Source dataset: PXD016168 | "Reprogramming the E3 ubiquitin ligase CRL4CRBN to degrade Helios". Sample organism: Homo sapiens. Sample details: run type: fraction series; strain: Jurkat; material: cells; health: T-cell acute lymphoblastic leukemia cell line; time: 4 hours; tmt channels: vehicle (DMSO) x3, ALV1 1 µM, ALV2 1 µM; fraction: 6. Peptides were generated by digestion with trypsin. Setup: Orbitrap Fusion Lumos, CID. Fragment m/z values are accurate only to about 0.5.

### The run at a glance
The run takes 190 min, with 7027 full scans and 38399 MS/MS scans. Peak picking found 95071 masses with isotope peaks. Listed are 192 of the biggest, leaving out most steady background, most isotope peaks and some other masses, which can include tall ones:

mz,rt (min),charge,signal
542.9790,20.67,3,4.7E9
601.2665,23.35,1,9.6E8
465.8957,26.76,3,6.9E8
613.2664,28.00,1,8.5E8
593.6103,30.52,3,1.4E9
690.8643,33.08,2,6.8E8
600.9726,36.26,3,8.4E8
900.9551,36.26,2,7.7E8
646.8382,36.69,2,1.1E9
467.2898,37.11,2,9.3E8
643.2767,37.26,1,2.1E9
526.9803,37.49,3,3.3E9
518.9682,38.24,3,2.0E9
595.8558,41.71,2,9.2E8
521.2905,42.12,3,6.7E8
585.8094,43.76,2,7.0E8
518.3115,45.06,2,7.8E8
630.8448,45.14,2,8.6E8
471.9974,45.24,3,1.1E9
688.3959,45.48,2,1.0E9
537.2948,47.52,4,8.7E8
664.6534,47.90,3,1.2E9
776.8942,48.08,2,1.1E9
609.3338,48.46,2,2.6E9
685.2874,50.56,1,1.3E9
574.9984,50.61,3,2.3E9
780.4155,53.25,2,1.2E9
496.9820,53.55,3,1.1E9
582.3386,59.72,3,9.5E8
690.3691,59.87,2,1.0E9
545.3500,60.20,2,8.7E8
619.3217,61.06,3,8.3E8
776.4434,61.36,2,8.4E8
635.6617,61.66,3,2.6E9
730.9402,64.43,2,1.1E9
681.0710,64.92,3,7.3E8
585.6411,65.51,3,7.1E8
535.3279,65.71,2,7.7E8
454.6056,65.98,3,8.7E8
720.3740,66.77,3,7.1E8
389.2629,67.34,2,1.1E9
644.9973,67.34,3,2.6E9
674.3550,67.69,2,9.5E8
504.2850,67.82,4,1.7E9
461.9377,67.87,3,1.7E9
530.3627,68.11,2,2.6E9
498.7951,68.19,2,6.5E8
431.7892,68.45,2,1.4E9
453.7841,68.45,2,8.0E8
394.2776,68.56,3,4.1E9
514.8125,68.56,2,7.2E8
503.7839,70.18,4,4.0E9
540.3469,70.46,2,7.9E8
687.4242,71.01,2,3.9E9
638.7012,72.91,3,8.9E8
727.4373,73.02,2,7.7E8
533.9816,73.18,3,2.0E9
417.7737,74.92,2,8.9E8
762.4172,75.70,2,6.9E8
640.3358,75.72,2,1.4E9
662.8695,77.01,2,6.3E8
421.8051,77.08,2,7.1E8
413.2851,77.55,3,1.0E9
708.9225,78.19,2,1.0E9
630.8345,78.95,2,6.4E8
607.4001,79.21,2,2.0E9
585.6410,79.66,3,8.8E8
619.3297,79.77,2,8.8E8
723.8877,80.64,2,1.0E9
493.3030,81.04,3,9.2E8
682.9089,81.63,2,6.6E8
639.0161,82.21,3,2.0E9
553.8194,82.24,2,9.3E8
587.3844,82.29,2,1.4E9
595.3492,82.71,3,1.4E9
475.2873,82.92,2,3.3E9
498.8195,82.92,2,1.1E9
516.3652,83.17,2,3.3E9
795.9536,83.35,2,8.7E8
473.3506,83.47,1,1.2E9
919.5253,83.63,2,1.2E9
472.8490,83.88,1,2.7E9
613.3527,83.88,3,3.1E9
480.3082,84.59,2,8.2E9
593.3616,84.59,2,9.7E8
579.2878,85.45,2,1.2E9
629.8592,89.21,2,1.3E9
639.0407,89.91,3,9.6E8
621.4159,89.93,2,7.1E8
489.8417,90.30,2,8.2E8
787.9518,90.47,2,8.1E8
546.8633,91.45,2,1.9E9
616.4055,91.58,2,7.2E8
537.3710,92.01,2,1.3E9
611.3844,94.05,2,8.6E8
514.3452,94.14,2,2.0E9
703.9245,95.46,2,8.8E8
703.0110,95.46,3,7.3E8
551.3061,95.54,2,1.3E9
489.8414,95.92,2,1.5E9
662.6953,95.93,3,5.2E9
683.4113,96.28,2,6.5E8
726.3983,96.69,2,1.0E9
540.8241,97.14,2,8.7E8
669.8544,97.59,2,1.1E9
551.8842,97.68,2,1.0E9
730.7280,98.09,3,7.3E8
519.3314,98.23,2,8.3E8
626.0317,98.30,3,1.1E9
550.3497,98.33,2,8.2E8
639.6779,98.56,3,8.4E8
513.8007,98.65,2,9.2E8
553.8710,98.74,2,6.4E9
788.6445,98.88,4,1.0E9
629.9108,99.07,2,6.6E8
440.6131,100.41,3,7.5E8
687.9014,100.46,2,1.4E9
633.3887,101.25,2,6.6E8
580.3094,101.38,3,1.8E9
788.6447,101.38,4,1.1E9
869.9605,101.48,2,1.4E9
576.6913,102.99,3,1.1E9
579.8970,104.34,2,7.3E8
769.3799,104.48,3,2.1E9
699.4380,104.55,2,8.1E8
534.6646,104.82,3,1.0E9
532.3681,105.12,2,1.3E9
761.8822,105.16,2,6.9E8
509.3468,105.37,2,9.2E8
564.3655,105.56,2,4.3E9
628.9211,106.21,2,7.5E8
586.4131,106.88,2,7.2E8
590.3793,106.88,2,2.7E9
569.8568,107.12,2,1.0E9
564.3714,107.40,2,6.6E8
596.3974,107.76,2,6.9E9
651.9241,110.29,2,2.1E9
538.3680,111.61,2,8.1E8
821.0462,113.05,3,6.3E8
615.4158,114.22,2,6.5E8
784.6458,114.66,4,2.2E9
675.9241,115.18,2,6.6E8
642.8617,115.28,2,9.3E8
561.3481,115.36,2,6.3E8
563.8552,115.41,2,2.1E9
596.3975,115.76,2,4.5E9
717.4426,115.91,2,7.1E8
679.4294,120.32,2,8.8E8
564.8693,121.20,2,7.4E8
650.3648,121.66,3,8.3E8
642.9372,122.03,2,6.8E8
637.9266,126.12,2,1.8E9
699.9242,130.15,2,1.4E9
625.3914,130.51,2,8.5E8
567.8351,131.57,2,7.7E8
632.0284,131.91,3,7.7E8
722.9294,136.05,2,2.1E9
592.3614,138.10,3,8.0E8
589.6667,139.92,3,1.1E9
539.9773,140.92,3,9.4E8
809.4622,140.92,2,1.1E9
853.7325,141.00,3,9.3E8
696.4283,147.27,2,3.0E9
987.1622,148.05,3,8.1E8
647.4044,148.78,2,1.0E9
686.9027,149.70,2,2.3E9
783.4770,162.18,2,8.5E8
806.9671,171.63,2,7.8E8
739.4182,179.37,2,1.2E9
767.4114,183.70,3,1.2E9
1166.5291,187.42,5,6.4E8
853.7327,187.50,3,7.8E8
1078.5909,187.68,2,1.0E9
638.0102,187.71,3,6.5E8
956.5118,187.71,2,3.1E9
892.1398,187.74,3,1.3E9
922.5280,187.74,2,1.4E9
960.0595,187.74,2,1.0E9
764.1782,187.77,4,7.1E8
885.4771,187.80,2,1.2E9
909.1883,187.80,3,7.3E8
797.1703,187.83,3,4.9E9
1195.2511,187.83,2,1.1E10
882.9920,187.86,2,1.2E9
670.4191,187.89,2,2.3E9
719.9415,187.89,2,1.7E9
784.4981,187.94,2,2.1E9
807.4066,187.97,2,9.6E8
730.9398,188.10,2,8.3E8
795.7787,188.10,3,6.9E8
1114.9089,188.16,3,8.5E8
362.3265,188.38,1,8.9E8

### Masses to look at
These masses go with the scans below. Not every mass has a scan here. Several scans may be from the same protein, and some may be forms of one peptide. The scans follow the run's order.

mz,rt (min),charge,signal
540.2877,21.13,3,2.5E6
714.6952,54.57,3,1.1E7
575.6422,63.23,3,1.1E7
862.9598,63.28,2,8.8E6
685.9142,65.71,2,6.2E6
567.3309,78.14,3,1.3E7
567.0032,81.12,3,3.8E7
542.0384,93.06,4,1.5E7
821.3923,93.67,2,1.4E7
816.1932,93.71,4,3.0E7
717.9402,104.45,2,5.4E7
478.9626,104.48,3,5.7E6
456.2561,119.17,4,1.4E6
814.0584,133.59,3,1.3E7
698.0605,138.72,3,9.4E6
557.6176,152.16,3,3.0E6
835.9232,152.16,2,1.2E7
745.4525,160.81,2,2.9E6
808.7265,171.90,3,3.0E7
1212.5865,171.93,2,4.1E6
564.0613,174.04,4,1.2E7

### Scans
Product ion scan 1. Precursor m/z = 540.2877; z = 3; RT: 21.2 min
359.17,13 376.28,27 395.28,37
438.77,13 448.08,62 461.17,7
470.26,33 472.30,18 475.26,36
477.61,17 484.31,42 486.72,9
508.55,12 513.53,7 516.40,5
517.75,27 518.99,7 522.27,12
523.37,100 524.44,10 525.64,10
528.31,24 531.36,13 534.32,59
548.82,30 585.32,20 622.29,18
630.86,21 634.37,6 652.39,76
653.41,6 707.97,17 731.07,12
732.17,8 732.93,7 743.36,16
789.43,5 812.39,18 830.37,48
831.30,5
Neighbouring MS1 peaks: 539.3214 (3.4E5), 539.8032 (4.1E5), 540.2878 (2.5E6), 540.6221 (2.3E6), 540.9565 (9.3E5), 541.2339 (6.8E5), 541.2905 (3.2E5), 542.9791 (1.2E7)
Assigned peaks: {"376.28": "y1", "523.37": "y2", "652.39": "y3", "789.43": "y4", "395.28": "y4++", "438.77": "y5++", "517.75": "y7++", "630.86": "y9++", "359.17": "b1", "585.32": "b3", "743.36": "b5", "830.37": "b6", "484.31": "b7++", "548.82": "b8++", "634.37": "y3-H2O", "812.39": "b6-H2O", "475.26": "b7-H2O++", "534.32": "precursor-H2O+++", "524.44": "y2 isotope", "653.41": "y3 isotope", "831.30": "b6 isotope"}
Putative peptide: (+229.16)-EPEGTSHEFK(+229.16) (prob. 0.99)
Protein: Metal-response element-binding transcription factor 2 (MTF2, Q9Y483)

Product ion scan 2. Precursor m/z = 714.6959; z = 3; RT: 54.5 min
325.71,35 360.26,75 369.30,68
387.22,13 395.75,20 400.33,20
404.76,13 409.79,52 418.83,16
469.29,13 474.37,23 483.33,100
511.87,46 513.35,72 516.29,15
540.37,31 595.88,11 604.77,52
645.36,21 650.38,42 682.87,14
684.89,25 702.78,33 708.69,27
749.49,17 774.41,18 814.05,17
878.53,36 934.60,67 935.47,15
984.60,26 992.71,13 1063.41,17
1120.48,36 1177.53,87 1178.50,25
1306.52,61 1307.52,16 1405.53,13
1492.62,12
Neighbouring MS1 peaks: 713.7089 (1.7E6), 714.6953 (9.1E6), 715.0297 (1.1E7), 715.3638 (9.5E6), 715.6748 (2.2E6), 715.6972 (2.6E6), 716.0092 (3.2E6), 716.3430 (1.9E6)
Assigned peaks: {"387.22": "y3", "516.29": "y4", "645.36": "y5", "774.41": "y6", "934.60": "y7", "1063.41": "y8", "1120.48": "y9", "1177.53": "y10", "1306.52": "y11", "1405.53": "y12", "1492.62": "y13", "400.33": "b2", "513.35": "b3", "650.38": "b4", "325.71": "b4++", "418.83": "b6++", "483.33": "b7++", "511.87": "b8++", "540.37": "b9++", "604.77": "b10++", "684.89": "b11++", "749.49": "b12++", "814.05": "b13++", "878.53": "b14++", "984.60": "b16++", "595.88": "b10-H2O++", "369.30": "y3-H2O or b5++", "708.69": "precursor-H2O+++", "935.47": "y7 isotope", "1178.50": "y10 isotope", "1307.52": "y11 isotope"}
Putative peptide: (+229.16)-AVLHSVEGGEC(+57.02)EEEIVR (prob. 0.99)
Protein: Interferon-related developmental regulator 2 (IFRD2, Q12894)

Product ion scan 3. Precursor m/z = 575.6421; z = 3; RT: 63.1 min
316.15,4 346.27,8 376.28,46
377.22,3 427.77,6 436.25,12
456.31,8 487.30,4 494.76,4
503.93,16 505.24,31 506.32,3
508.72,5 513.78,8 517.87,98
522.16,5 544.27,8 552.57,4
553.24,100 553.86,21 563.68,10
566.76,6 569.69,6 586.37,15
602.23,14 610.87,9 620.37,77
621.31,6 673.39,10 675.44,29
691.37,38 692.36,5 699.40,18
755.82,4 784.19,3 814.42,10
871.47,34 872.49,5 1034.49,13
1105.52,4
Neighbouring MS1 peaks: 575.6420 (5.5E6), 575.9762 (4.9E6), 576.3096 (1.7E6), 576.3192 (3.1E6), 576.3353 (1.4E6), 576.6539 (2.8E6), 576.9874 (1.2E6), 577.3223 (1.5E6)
Assigned peaks: {"376.28": "y1", "505.24": "y2", "620.37": "y3", "691.37": "y4", "346.27": "y4++", "456.31": "y6++", "513.78": "y7++", "586.37": "b4", "699.40": "b5", "814.42": "b6", "871.47": "b7", "436.25": "b7++", "1034.49": "b8", "517.87": "b8++", "1105.52": "b9", "553.24": "b9++", "675.44": "b11++", "673.39": "y4-H2O", "508.72": "b8-H2O++", "544.27": "b9-H2O++", "610.87": "b10++ or y9-H2O++", "377.22": "y1 isotope", "506.32": "y2 isotope", "621.31": "y3 isotope", "692.36": "y4 isotope", "872.49": "b7 isotope"}
Putative peptide: (+229.16)-AEGVIDGYADEK(+229.16) (prob. 0.99)
Protein: A-kinase anchor protein 9 (AKAP9, Q99996)

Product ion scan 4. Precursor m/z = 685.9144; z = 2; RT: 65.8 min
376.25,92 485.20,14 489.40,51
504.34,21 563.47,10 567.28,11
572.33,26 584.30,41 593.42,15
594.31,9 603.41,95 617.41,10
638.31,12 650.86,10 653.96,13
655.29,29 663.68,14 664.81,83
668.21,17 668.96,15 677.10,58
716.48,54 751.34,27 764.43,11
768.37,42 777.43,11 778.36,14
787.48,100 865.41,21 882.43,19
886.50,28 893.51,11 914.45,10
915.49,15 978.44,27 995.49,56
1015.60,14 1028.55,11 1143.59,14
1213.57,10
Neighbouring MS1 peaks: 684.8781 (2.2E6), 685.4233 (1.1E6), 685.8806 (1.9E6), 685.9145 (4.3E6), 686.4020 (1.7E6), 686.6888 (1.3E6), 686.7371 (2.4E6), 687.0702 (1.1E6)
Assigned peaks: {"376.25": "y1", "489.40": "y2", "603.41": "y3", "716.48": "y4", "787.48": "y5", "886.50": "y6", "1015.60": "y7", "1143.59": "y8", "572.33": "y8++", "485.20": "b4", "584.30": "b5", "655.29": "b6", "768.37": "b7", "882.43": "b8", "995.49": "b9", "563.47": "y8-H2O++", "567.28": "b5-NH3", "638.31": "b6-NH3", "751.34": "b7-NH3", "865.41": "b8-NH3", "978.44": "b9-NH3", "677.10": "precursor-H2O++"}
Putative peptide: LNQEVALNLK(+229.16) (prob. 0.99)
Protein: Protein ELYS (AHCTF1, Q8WYP5)

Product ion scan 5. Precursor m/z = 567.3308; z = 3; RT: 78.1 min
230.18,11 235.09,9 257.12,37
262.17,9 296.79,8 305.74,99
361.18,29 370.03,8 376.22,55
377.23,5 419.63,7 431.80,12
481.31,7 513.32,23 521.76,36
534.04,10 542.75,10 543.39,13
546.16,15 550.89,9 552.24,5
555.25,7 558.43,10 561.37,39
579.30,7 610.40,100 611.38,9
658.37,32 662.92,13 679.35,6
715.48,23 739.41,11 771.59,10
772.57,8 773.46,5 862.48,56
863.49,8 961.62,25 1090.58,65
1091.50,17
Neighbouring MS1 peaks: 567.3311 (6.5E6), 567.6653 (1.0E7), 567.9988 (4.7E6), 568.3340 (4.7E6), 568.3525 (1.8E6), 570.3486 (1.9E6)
Assigned peaks: {"376.22": "y1", "513.32": "y2", "257.12": "y2++", "610.40": "y3", "305.74": "y3++", "739.41": "y4", "521.76": "y7++", "579.30": "y8++", "679.35": "y10++", "543.39": "b3", "658.37": "b4", "715.48": "b5", "862.48": "b6", "431.80": "b6++", "961.62": "b7", "481.31": "b7++", "1090.58": "b8", "546.16": "b8++", "662.92": "b10++", "561.37": "precursor-H2O+++", "377.23": "y1 isotope", "611.38": "y3 isotope", "863.49": "b6 isotope", "1091.50": "b8 isotope"}
Putative peptide: (+229.16)-LTVN(+0.98)GFVEPHK(+229.16) (prob. 0.99)
Protein: Importin-11 (IPO11, Q9UI26)

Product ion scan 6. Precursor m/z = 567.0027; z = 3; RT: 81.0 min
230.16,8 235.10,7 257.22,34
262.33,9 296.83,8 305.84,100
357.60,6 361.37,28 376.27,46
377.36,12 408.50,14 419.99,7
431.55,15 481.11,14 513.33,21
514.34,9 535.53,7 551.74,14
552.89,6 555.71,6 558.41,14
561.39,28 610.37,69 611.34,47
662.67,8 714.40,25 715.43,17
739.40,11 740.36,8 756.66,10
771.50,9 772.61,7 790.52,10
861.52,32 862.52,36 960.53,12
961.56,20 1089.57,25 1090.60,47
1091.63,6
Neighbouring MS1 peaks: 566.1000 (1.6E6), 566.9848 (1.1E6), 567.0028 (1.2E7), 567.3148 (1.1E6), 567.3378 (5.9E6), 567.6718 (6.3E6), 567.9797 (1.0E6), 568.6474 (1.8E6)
Relative to scan 5, the neutral mass is about 0.98 Da lighter. The peaks in common include scan 5's b7++, b10++, y1, y2, y2++, y3, y3++ and y4.
Assigned peaks: {"376.27": "y1", "513.33": "y2", "257.22": "y2++", "610.37": "y3", "305.84": "y3++", "739.40": "y4", "419.99": "y5++", "714.40": "b5", "357.60": "b5++", "861.52": "b6", "431.55": "b6++", "960.53": "b7", "481.11": "b7++", "1089.57": "b8", "662.67": "b10++", "377.36": "y1 isotope", "514.34": "y2 isotope"}
Putative peptide: (+229.16)-LTVNGFVEPHK(+229.16) (prob. 0.99)
Protein: Importin-11 (IPO11, Q9UI26)

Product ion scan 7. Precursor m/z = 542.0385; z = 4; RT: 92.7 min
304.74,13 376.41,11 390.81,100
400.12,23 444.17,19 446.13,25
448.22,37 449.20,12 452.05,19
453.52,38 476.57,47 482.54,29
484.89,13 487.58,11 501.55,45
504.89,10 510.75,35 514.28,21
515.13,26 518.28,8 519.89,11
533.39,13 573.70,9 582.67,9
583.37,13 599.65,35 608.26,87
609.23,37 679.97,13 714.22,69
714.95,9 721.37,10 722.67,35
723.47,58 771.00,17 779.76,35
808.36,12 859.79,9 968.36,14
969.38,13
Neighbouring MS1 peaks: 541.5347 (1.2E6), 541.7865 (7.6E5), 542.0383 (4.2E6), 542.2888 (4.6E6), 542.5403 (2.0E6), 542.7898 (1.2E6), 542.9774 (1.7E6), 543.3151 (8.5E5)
Assigned peaks: {"448.22": "y3", "608.26": "y4", "304.74": "y4++", "721.37": "y5", "808.36": "y6", "968.36": "y7", "484.89": "y7++", "582.67": "y9++", "518.28": "y12+++", "376.41": "b5++", "501.55": "b7++", "599.65": "b9++", "400.12": "b9+++", "453.52": "b10+++", "722.67": "b11++", "482.54": "b11+++", "779.76": "b12++", "859.79": "b13++", "573.70": "b13+++ or y9-H2O++", "449.20": "y3 isotope", "609.23": "y4 isotope"}
Putative peptide: (+229.16)-IISAHIHPVC(+57.02)SLC(+57.02)WSR (prob. 0.99)
Protein: Retinoblastoma-binding protein 5 (RBBP5, Q15291)

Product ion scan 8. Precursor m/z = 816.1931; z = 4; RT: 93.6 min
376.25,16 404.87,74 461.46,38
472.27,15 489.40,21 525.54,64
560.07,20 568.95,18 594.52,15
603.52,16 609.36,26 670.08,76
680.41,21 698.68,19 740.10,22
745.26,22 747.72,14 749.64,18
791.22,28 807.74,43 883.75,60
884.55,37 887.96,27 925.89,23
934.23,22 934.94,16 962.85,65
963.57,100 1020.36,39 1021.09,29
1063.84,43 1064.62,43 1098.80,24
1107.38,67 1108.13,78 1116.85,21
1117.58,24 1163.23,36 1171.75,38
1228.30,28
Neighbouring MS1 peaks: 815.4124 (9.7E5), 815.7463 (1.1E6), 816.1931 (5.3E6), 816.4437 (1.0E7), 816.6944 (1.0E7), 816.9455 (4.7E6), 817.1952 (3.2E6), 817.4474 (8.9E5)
Assigned peaks: {"376.25": "y1", "489.40": "y2", "747.72": "y11++", "791.22": "y12++", "883.75": "y14++", "934.23": "y15++", "1020.36": "y17++", "1063.84": "y18++", "1107.38": "y19++", "472.27": "b2", "609.36": "b3", "680.41": "b4", "404.87": "b5++", "461.46": "b6++", "525.54": "b7++", "568.95": "b8++", "670.08": "b10++", "698.68": "b11++", "1116.85": "b19++"}
Putative peptide: (+229.16)-ELHAQLQSSDGTGQSRPPLPSEDLLK(+229.16) (prob. 0.99)
Protein: A-kinase anchor protein 9 (AKAP9, Q99996)

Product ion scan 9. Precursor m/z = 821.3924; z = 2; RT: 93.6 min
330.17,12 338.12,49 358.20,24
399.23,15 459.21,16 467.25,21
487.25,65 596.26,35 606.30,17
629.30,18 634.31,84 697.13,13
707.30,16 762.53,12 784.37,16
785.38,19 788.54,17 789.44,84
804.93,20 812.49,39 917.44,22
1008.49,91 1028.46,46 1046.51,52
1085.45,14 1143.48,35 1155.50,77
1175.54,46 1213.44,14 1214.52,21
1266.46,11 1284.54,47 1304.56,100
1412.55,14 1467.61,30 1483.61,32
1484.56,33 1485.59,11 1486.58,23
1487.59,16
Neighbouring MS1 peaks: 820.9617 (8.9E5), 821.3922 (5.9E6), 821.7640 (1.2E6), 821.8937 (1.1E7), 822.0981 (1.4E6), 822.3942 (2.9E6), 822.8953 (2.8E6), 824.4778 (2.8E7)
Assigned peaks: {"338.12": "y2", "467.25": "y3", "596.26": "y4", "1008.49": "y7", "1155.50": "y8", "1284.54": "y9", "358.20": "b1", "487.25": "b2", "634.31": "b3", "917.44": "b5", "1046.51": "b6", "1175.54": "b7", "1304.56": "b8", "1467.61": "b9", "707.30": "y5-H2O", "1266.46": "y9-H2O", "1028.46": "b6-H2O", "330.17": "a1", "459.21": "a2", "606.30": "a3", "812.49": "precursor-H2O++"}
Putative peptide: (+229.16)-QEFPWEEEYR (prob. 0.99)
Protein: FIGNL1-interacting regulator of recombination and mitosis (FIRRM, Q9NSG2)

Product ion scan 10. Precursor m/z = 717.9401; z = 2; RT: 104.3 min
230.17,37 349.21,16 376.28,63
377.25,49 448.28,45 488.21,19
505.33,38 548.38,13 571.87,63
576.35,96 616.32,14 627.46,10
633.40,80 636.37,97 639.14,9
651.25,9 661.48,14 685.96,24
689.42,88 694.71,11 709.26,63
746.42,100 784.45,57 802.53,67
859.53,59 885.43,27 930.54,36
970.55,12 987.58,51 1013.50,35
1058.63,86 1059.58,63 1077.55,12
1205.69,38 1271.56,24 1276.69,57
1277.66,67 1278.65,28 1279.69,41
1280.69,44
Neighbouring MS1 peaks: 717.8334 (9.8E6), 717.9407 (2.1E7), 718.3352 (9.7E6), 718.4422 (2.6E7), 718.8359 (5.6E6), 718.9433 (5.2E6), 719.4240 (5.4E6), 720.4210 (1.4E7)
Assigned peaks: {"376.28": "y1", "505.33": "y2", "633.40": "y3", "746.42": "y4", "859.53": "y5", "987.58": "y6", "1058.63": "y7", "448.28": "b2", "576.35": "b3", "689.42": "b4", "802.53": "b5", "930.54": "b6", "488.21": "y2-NH3", "616.32": "y3-NH3", "970.55": "y6-NH3", "784.45": "b5-H2O", "349.21": "a1", "548.38": "a3", "661.48": "a4", "709.26": "precursor-H2O++"}
Putative peptide: (+229.16)-FAQIIQEK(+229.16) (prob. 0.99)
Protein: A-kinase anchor protein 9 (AKAP9, Q99996)

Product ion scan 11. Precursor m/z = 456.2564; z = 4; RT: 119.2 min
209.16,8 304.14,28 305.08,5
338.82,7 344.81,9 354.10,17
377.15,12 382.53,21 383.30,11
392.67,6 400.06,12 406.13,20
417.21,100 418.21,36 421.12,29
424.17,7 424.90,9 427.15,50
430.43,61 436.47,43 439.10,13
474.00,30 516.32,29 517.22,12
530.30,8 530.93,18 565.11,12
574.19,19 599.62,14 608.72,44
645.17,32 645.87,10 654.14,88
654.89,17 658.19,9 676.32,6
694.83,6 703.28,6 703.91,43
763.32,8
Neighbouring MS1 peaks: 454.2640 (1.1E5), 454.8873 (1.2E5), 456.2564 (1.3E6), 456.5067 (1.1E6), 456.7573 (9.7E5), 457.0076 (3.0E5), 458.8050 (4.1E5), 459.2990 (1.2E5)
Assigned peaks: {"304.14": "y2", "417.21": "y3", "209.16": "y3++", "516.32": "y4", "676.32": "y5", "338.82": "y5++", "763.32": "y6", "382.53": "y6++", "439.10": "y7++", "424.17": "b5++", "474.00": "b6++", "530.30": "b7++", "354.10": "b7+++", "574.19": "b8++", "654.14": "b9++", "703.28": "b10++", "565.11": "b8-H2O++", "418.21": "y3 isotope", "517.22": "y4 isotope"}
Putative peptide: (+229.16)-MHVLHVLSC(+57.02)VIER (prob. 0.99)
Protein: Importin-11 (IPO11, Q9UI26)

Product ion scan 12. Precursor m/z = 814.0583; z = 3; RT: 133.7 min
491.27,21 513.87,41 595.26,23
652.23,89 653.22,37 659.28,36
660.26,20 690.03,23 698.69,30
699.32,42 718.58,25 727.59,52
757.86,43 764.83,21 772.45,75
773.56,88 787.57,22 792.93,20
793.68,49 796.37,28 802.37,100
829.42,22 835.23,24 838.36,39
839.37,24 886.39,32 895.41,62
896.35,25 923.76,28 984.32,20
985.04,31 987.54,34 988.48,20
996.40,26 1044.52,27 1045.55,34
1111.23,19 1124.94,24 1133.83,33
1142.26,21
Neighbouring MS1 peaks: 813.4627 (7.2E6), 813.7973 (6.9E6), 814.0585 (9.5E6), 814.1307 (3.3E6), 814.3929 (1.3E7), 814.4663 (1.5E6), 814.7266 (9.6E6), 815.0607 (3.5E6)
Assigned peaks: {"595.26": "y4", "652.23": "y5", "838.36": "y6", "895.41": "y7", "996.40": "y8", "698.69": "y12++", "727.59": "y13++", "835.23": "y16++", "491.27": "b2", "659.28": "b4", "772.45": "b5", "829.42": "b6", "886.39": "b7", "987.54": "b8", "1044.52": "b9", "773.56": "b14++", "802.37": "b15++", "923.76": "b17++", "1133.83": "b20++", "792.93": "b15-H2O++", "653.22": "y5 isotope", "660.26": "b4 isotope", "839.37": "y6 isotope", "896.35": "y7 isotope", "988.48": "b8 isotope"}
Putative peptide: (+229.16)-NFPAIGGTGPTSDTGWGC(+57.02)M(+15.99)LR (prob. 0.99)
Protein: Cysteine protease ATG4B (ATG4B, Q9Y4P1)

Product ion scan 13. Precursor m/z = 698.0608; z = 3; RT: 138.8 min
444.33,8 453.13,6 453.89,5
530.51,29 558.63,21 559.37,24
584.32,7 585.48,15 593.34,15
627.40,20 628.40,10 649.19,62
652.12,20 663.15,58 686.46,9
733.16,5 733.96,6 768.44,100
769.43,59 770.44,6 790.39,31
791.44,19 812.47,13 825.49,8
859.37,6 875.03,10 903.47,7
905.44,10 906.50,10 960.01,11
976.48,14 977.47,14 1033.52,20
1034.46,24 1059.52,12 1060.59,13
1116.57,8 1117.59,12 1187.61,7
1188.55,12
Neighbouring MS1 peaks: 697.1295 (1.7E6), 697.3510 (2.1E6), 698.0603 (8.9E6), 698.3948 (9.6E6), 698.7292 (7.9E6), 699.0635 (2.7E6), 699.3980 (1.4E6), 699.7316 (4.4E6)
Assigned peaks: {"444.33": "y4", "768.44": "y7", "905.44": "y8", "1059.52": "y10", "530.51": "y10++", "1116.57": "y11", "558.63": "y11++", "652.12": "y12++", "733.16": "y13++", "627.40": "b5", "790.39": "b6", "976.48": "b7", "1033.52": "b8", "1187.61": "b10", "663.15": "b11++", "903.47": "b16++", "960.01": "b17++", "585.48": "b10-H2O++", "628.40": "b5 isotope", "769.43": "y7 isotope", "791.44": "b6 isotope"}
Putative peptide: (+229.16)-AGIGVYWGPGHPLNVGIR (prob. 0.99)
Protein: Ribonuclease H1 (RNASEH1, O60930)

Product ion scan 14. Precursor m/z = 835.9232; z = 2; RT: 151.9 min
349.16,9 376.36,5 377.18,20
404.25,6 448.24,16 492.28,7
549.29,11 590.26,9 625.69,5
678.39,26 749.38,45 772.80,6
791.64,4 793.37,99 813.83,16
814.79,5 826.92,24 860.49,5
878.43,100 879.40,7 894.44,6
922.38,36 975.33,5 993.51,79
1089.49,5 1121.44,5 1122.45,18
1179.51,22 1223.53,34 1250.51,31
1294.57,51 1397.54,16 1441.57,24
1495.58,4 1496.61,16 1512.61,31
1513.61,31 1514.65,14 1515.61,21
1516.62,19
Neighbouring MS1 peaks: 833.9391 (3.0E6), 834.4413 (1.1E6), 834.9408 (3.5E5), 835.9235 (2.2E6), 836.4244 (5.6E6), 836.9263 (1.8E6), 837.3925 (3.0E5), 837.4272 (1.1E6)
Assigned peaks: {"492.28": "y4", "749.38": "y6", "878.43": "y7", "993.51": "y8", "1122.45": "y9", "1223.53": "y10", "1294.57": "y11", "377.18": "b1", "448.24": "b2", "549.29": "b3", "793.37": "b5", "922.38": "b6", "1179.51": "b8", "1250.51": "b9", "1397.54": "b10", "1496.61": "b11", "404.25": "y3-NH3", "860.49": "y7-H2O", "349.16": "a1", "894.44": "a6", "678.39": "y5 or b4", "826.92": "precursor-H2O++", "879.40": "y7 isotope"}
Putative peptide: (+229.16)-FATEDEAWAFVR (prob. 0.99)
Protein: Ribonuclease H1 (RNASEH1, O60930)

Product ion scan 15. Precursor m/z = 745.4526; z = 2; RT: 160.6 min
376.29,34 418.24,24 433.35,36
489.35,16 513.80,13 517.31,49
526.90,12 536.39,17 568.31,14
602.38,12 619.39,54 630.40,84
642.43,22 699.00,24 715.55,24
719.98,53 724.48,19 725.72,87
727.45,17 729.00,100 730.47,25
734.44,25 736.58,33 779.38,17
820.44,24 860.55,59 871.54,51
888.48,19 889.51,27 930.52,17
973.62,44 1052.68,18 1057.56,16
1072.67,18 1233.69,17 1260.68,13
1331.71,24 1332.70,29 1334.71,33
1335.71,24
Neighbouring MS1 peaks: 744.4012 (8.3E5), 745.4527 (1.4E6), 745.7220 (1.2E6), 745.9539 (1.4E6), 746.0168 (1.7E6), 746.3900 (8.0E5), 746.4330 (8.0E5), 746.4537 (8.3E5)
Assigned peaks: {"376.29": "y1", "433.35": "y2", "619.39": "y3", "860.55": "y5", "973.62": "y6", "1072.67": "y7", "418.24": "b2", "517.31": "b3", "630.40": "b4", "871.54": "b6", "1057.56": "b7", "730.47": "y4-NH3", "489.35": "a3", "736.58": "precursor-H2O++"}
Putative peptide: (+229.16)-GMVILQWGK(+229.16) (prob. 0.99)
Protein: F-box only protein 30 (FBXO30, Q8TB52)

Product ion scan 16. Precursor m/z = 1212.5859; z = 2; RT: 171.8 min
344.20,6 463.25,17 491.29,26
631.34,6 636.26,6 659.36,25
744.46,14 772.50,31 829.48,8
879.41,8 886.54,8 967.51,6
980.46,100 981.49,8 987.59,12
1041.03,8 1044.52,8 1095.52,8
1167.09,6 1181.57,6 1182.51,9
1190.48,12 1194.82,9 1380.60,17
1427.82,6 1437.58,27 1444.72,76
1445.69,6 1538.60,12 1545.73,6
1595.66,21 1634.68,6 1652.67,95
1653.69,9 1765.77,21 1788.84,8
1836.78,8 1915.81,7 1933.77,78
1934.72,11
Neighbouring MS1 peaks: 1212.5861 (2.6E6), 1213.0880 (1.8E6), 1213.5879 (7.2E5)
Compared with scan 12, the neutral mass is about 16.00 Da lighter. Recurring here: that scan's b2, b4, b5, b6, b7, b8 and b9. Moved by the same mass: that scan's y5 to 636.26, y7 to 879.41, y8 to 980.46.
Assigned peaks: {"636.26": "y5", "879.41": "y7", "980.46": "y8", "1095.52": "y9", "1182.51": "y10", "1380.60": "y12", "1437.58": "y13", "1538.60": "y14", "1595.66": "y15", "1652.67": "y16", "1765.77": "y17", "1836.78": "y18", "1933.77": "y19", "967.51": "y19++", "1041.03": "y20++", "344.20": "b1", "491.29": "b2", "659.36": "b4", "772.50": "b5", "829.48": "b6", "886.54": "b7", "987.59": "b8", "1044.52": "b9", "1444.72": "b13", "1545.73": "b14", "1788.84": "b16", "1634.68": "y16-H2O", "1915.81": "y19-H2O", "1427.82": "b13-NH3", "463.25": "a2", "631.34": "a4", "744.46": "a5", "981.49": "y8 isotope", "1445.69": "b13 isotope", "1653.69": "y16 isotope", "1934.72": "y19 isotope"}
Putative peptide: (+229.16)-NFPAIGGTGPTSDTGWGC(+57.02)MLR (prob. 0.99)
Protein: Cysteine protease ATG4B (ATG4B, Q9Y4P1)

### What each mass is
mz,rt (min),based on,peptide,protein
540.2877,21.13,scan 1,(+229.16)-EPEGTSHEFK(+229.16),MTF2
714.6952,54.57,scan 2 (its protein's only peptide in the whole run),(+229.16)-AVLHSVEGGEC(+57.02)EEEIVR,IFRD2 (rests on one peptide)
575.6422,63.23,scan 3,(+229.16)-AEGVIDGYADEK(+229.16),AKAP9
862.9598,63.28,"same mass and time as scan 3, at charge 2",(+229.16)-AEGVIDGYADEK(+229.16),AKAP9
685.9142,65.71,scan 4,LNQEVALNLK(+229.16),AHCTF1
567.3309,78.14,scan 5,(+229.16)-LTVN(+0.98)GFVEPHK(+229.16),IPO11
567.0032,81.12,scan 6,(+229.16)-LTVNGFVEPHK(+229.16),IPO11
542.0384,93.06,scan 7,(+229.16)-IISAHIHPVC(+57.02)SLC(+57.02)WSR,RBBP5
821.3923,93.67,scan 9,(+229.16)-QEFPWEEEYR,FIRRM
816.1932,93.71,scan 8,(+229.16)-ELHAQLQSSDGTGQSRPPLPSEDLLK(+229.16),AKAP9
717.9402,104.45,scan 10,(+229.16)-FAQIIQEK(+229.16),AKAP9
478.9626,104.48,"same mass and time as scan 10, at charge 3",(+229.16)-FAQIIQEK(+229.16),AKAP9
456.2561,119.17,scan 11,(+229.16)-MHVLHVLSC(+57.02)VIER,IPO11
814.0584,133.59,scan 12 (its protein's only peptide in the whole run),(+229.16)-NFPAIGGTGPTSDTGWGC(+57.02)M(+15.99)LR,ATG4B (rests on one peptide)
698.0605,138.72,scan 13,(+229.16)-AGIGVYWGPGHPLNVGIR,RNASEH1
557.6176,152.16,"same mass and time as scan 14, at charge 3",(+229.16)-FATEDEAWAFVR,RNASEH1
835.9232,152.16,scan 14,(+229.16)-FATEDEAWAFVR,RNASEH1
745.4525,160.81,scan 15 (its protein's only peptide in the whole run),(+229.16)-GMVILQWGK(+229.16),FBXO30 (rests on one peptide)
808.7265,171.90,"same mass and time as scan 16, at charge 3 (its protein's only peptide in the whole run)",(+229.16)-NFPAIGGTGPTSDTGWGC(+57.02)MLR,ATG4B (rests on one peptide)
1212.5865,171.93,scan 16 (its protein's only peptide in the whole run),(+229.16)-NFPAIGGTGPTSDTGWGC(+57.02)MLR,ATG4B (rests on one peptide)
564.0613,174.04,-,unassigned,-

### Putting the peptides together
- Scans 3, 8 and 10: 3 peptides of A-kinase anchor protein 9 (AKAP9, Q99996). These scans cover residues 1920-1931, 2283-2290 and 3321-3346 of its 3907 residues.
- Scans 5, 6 and 11: 2 peptides of Importin-11 (IPO11, Q9UI26). These scans cover residues 221-231 and 578-590 of its 975 residues.
- Scans 13 and 14: 2 peptides of Ribonuclease H1 (RNASEH1, O60930). These scans cover residues 61-72 and 158-175 of its 286 residues.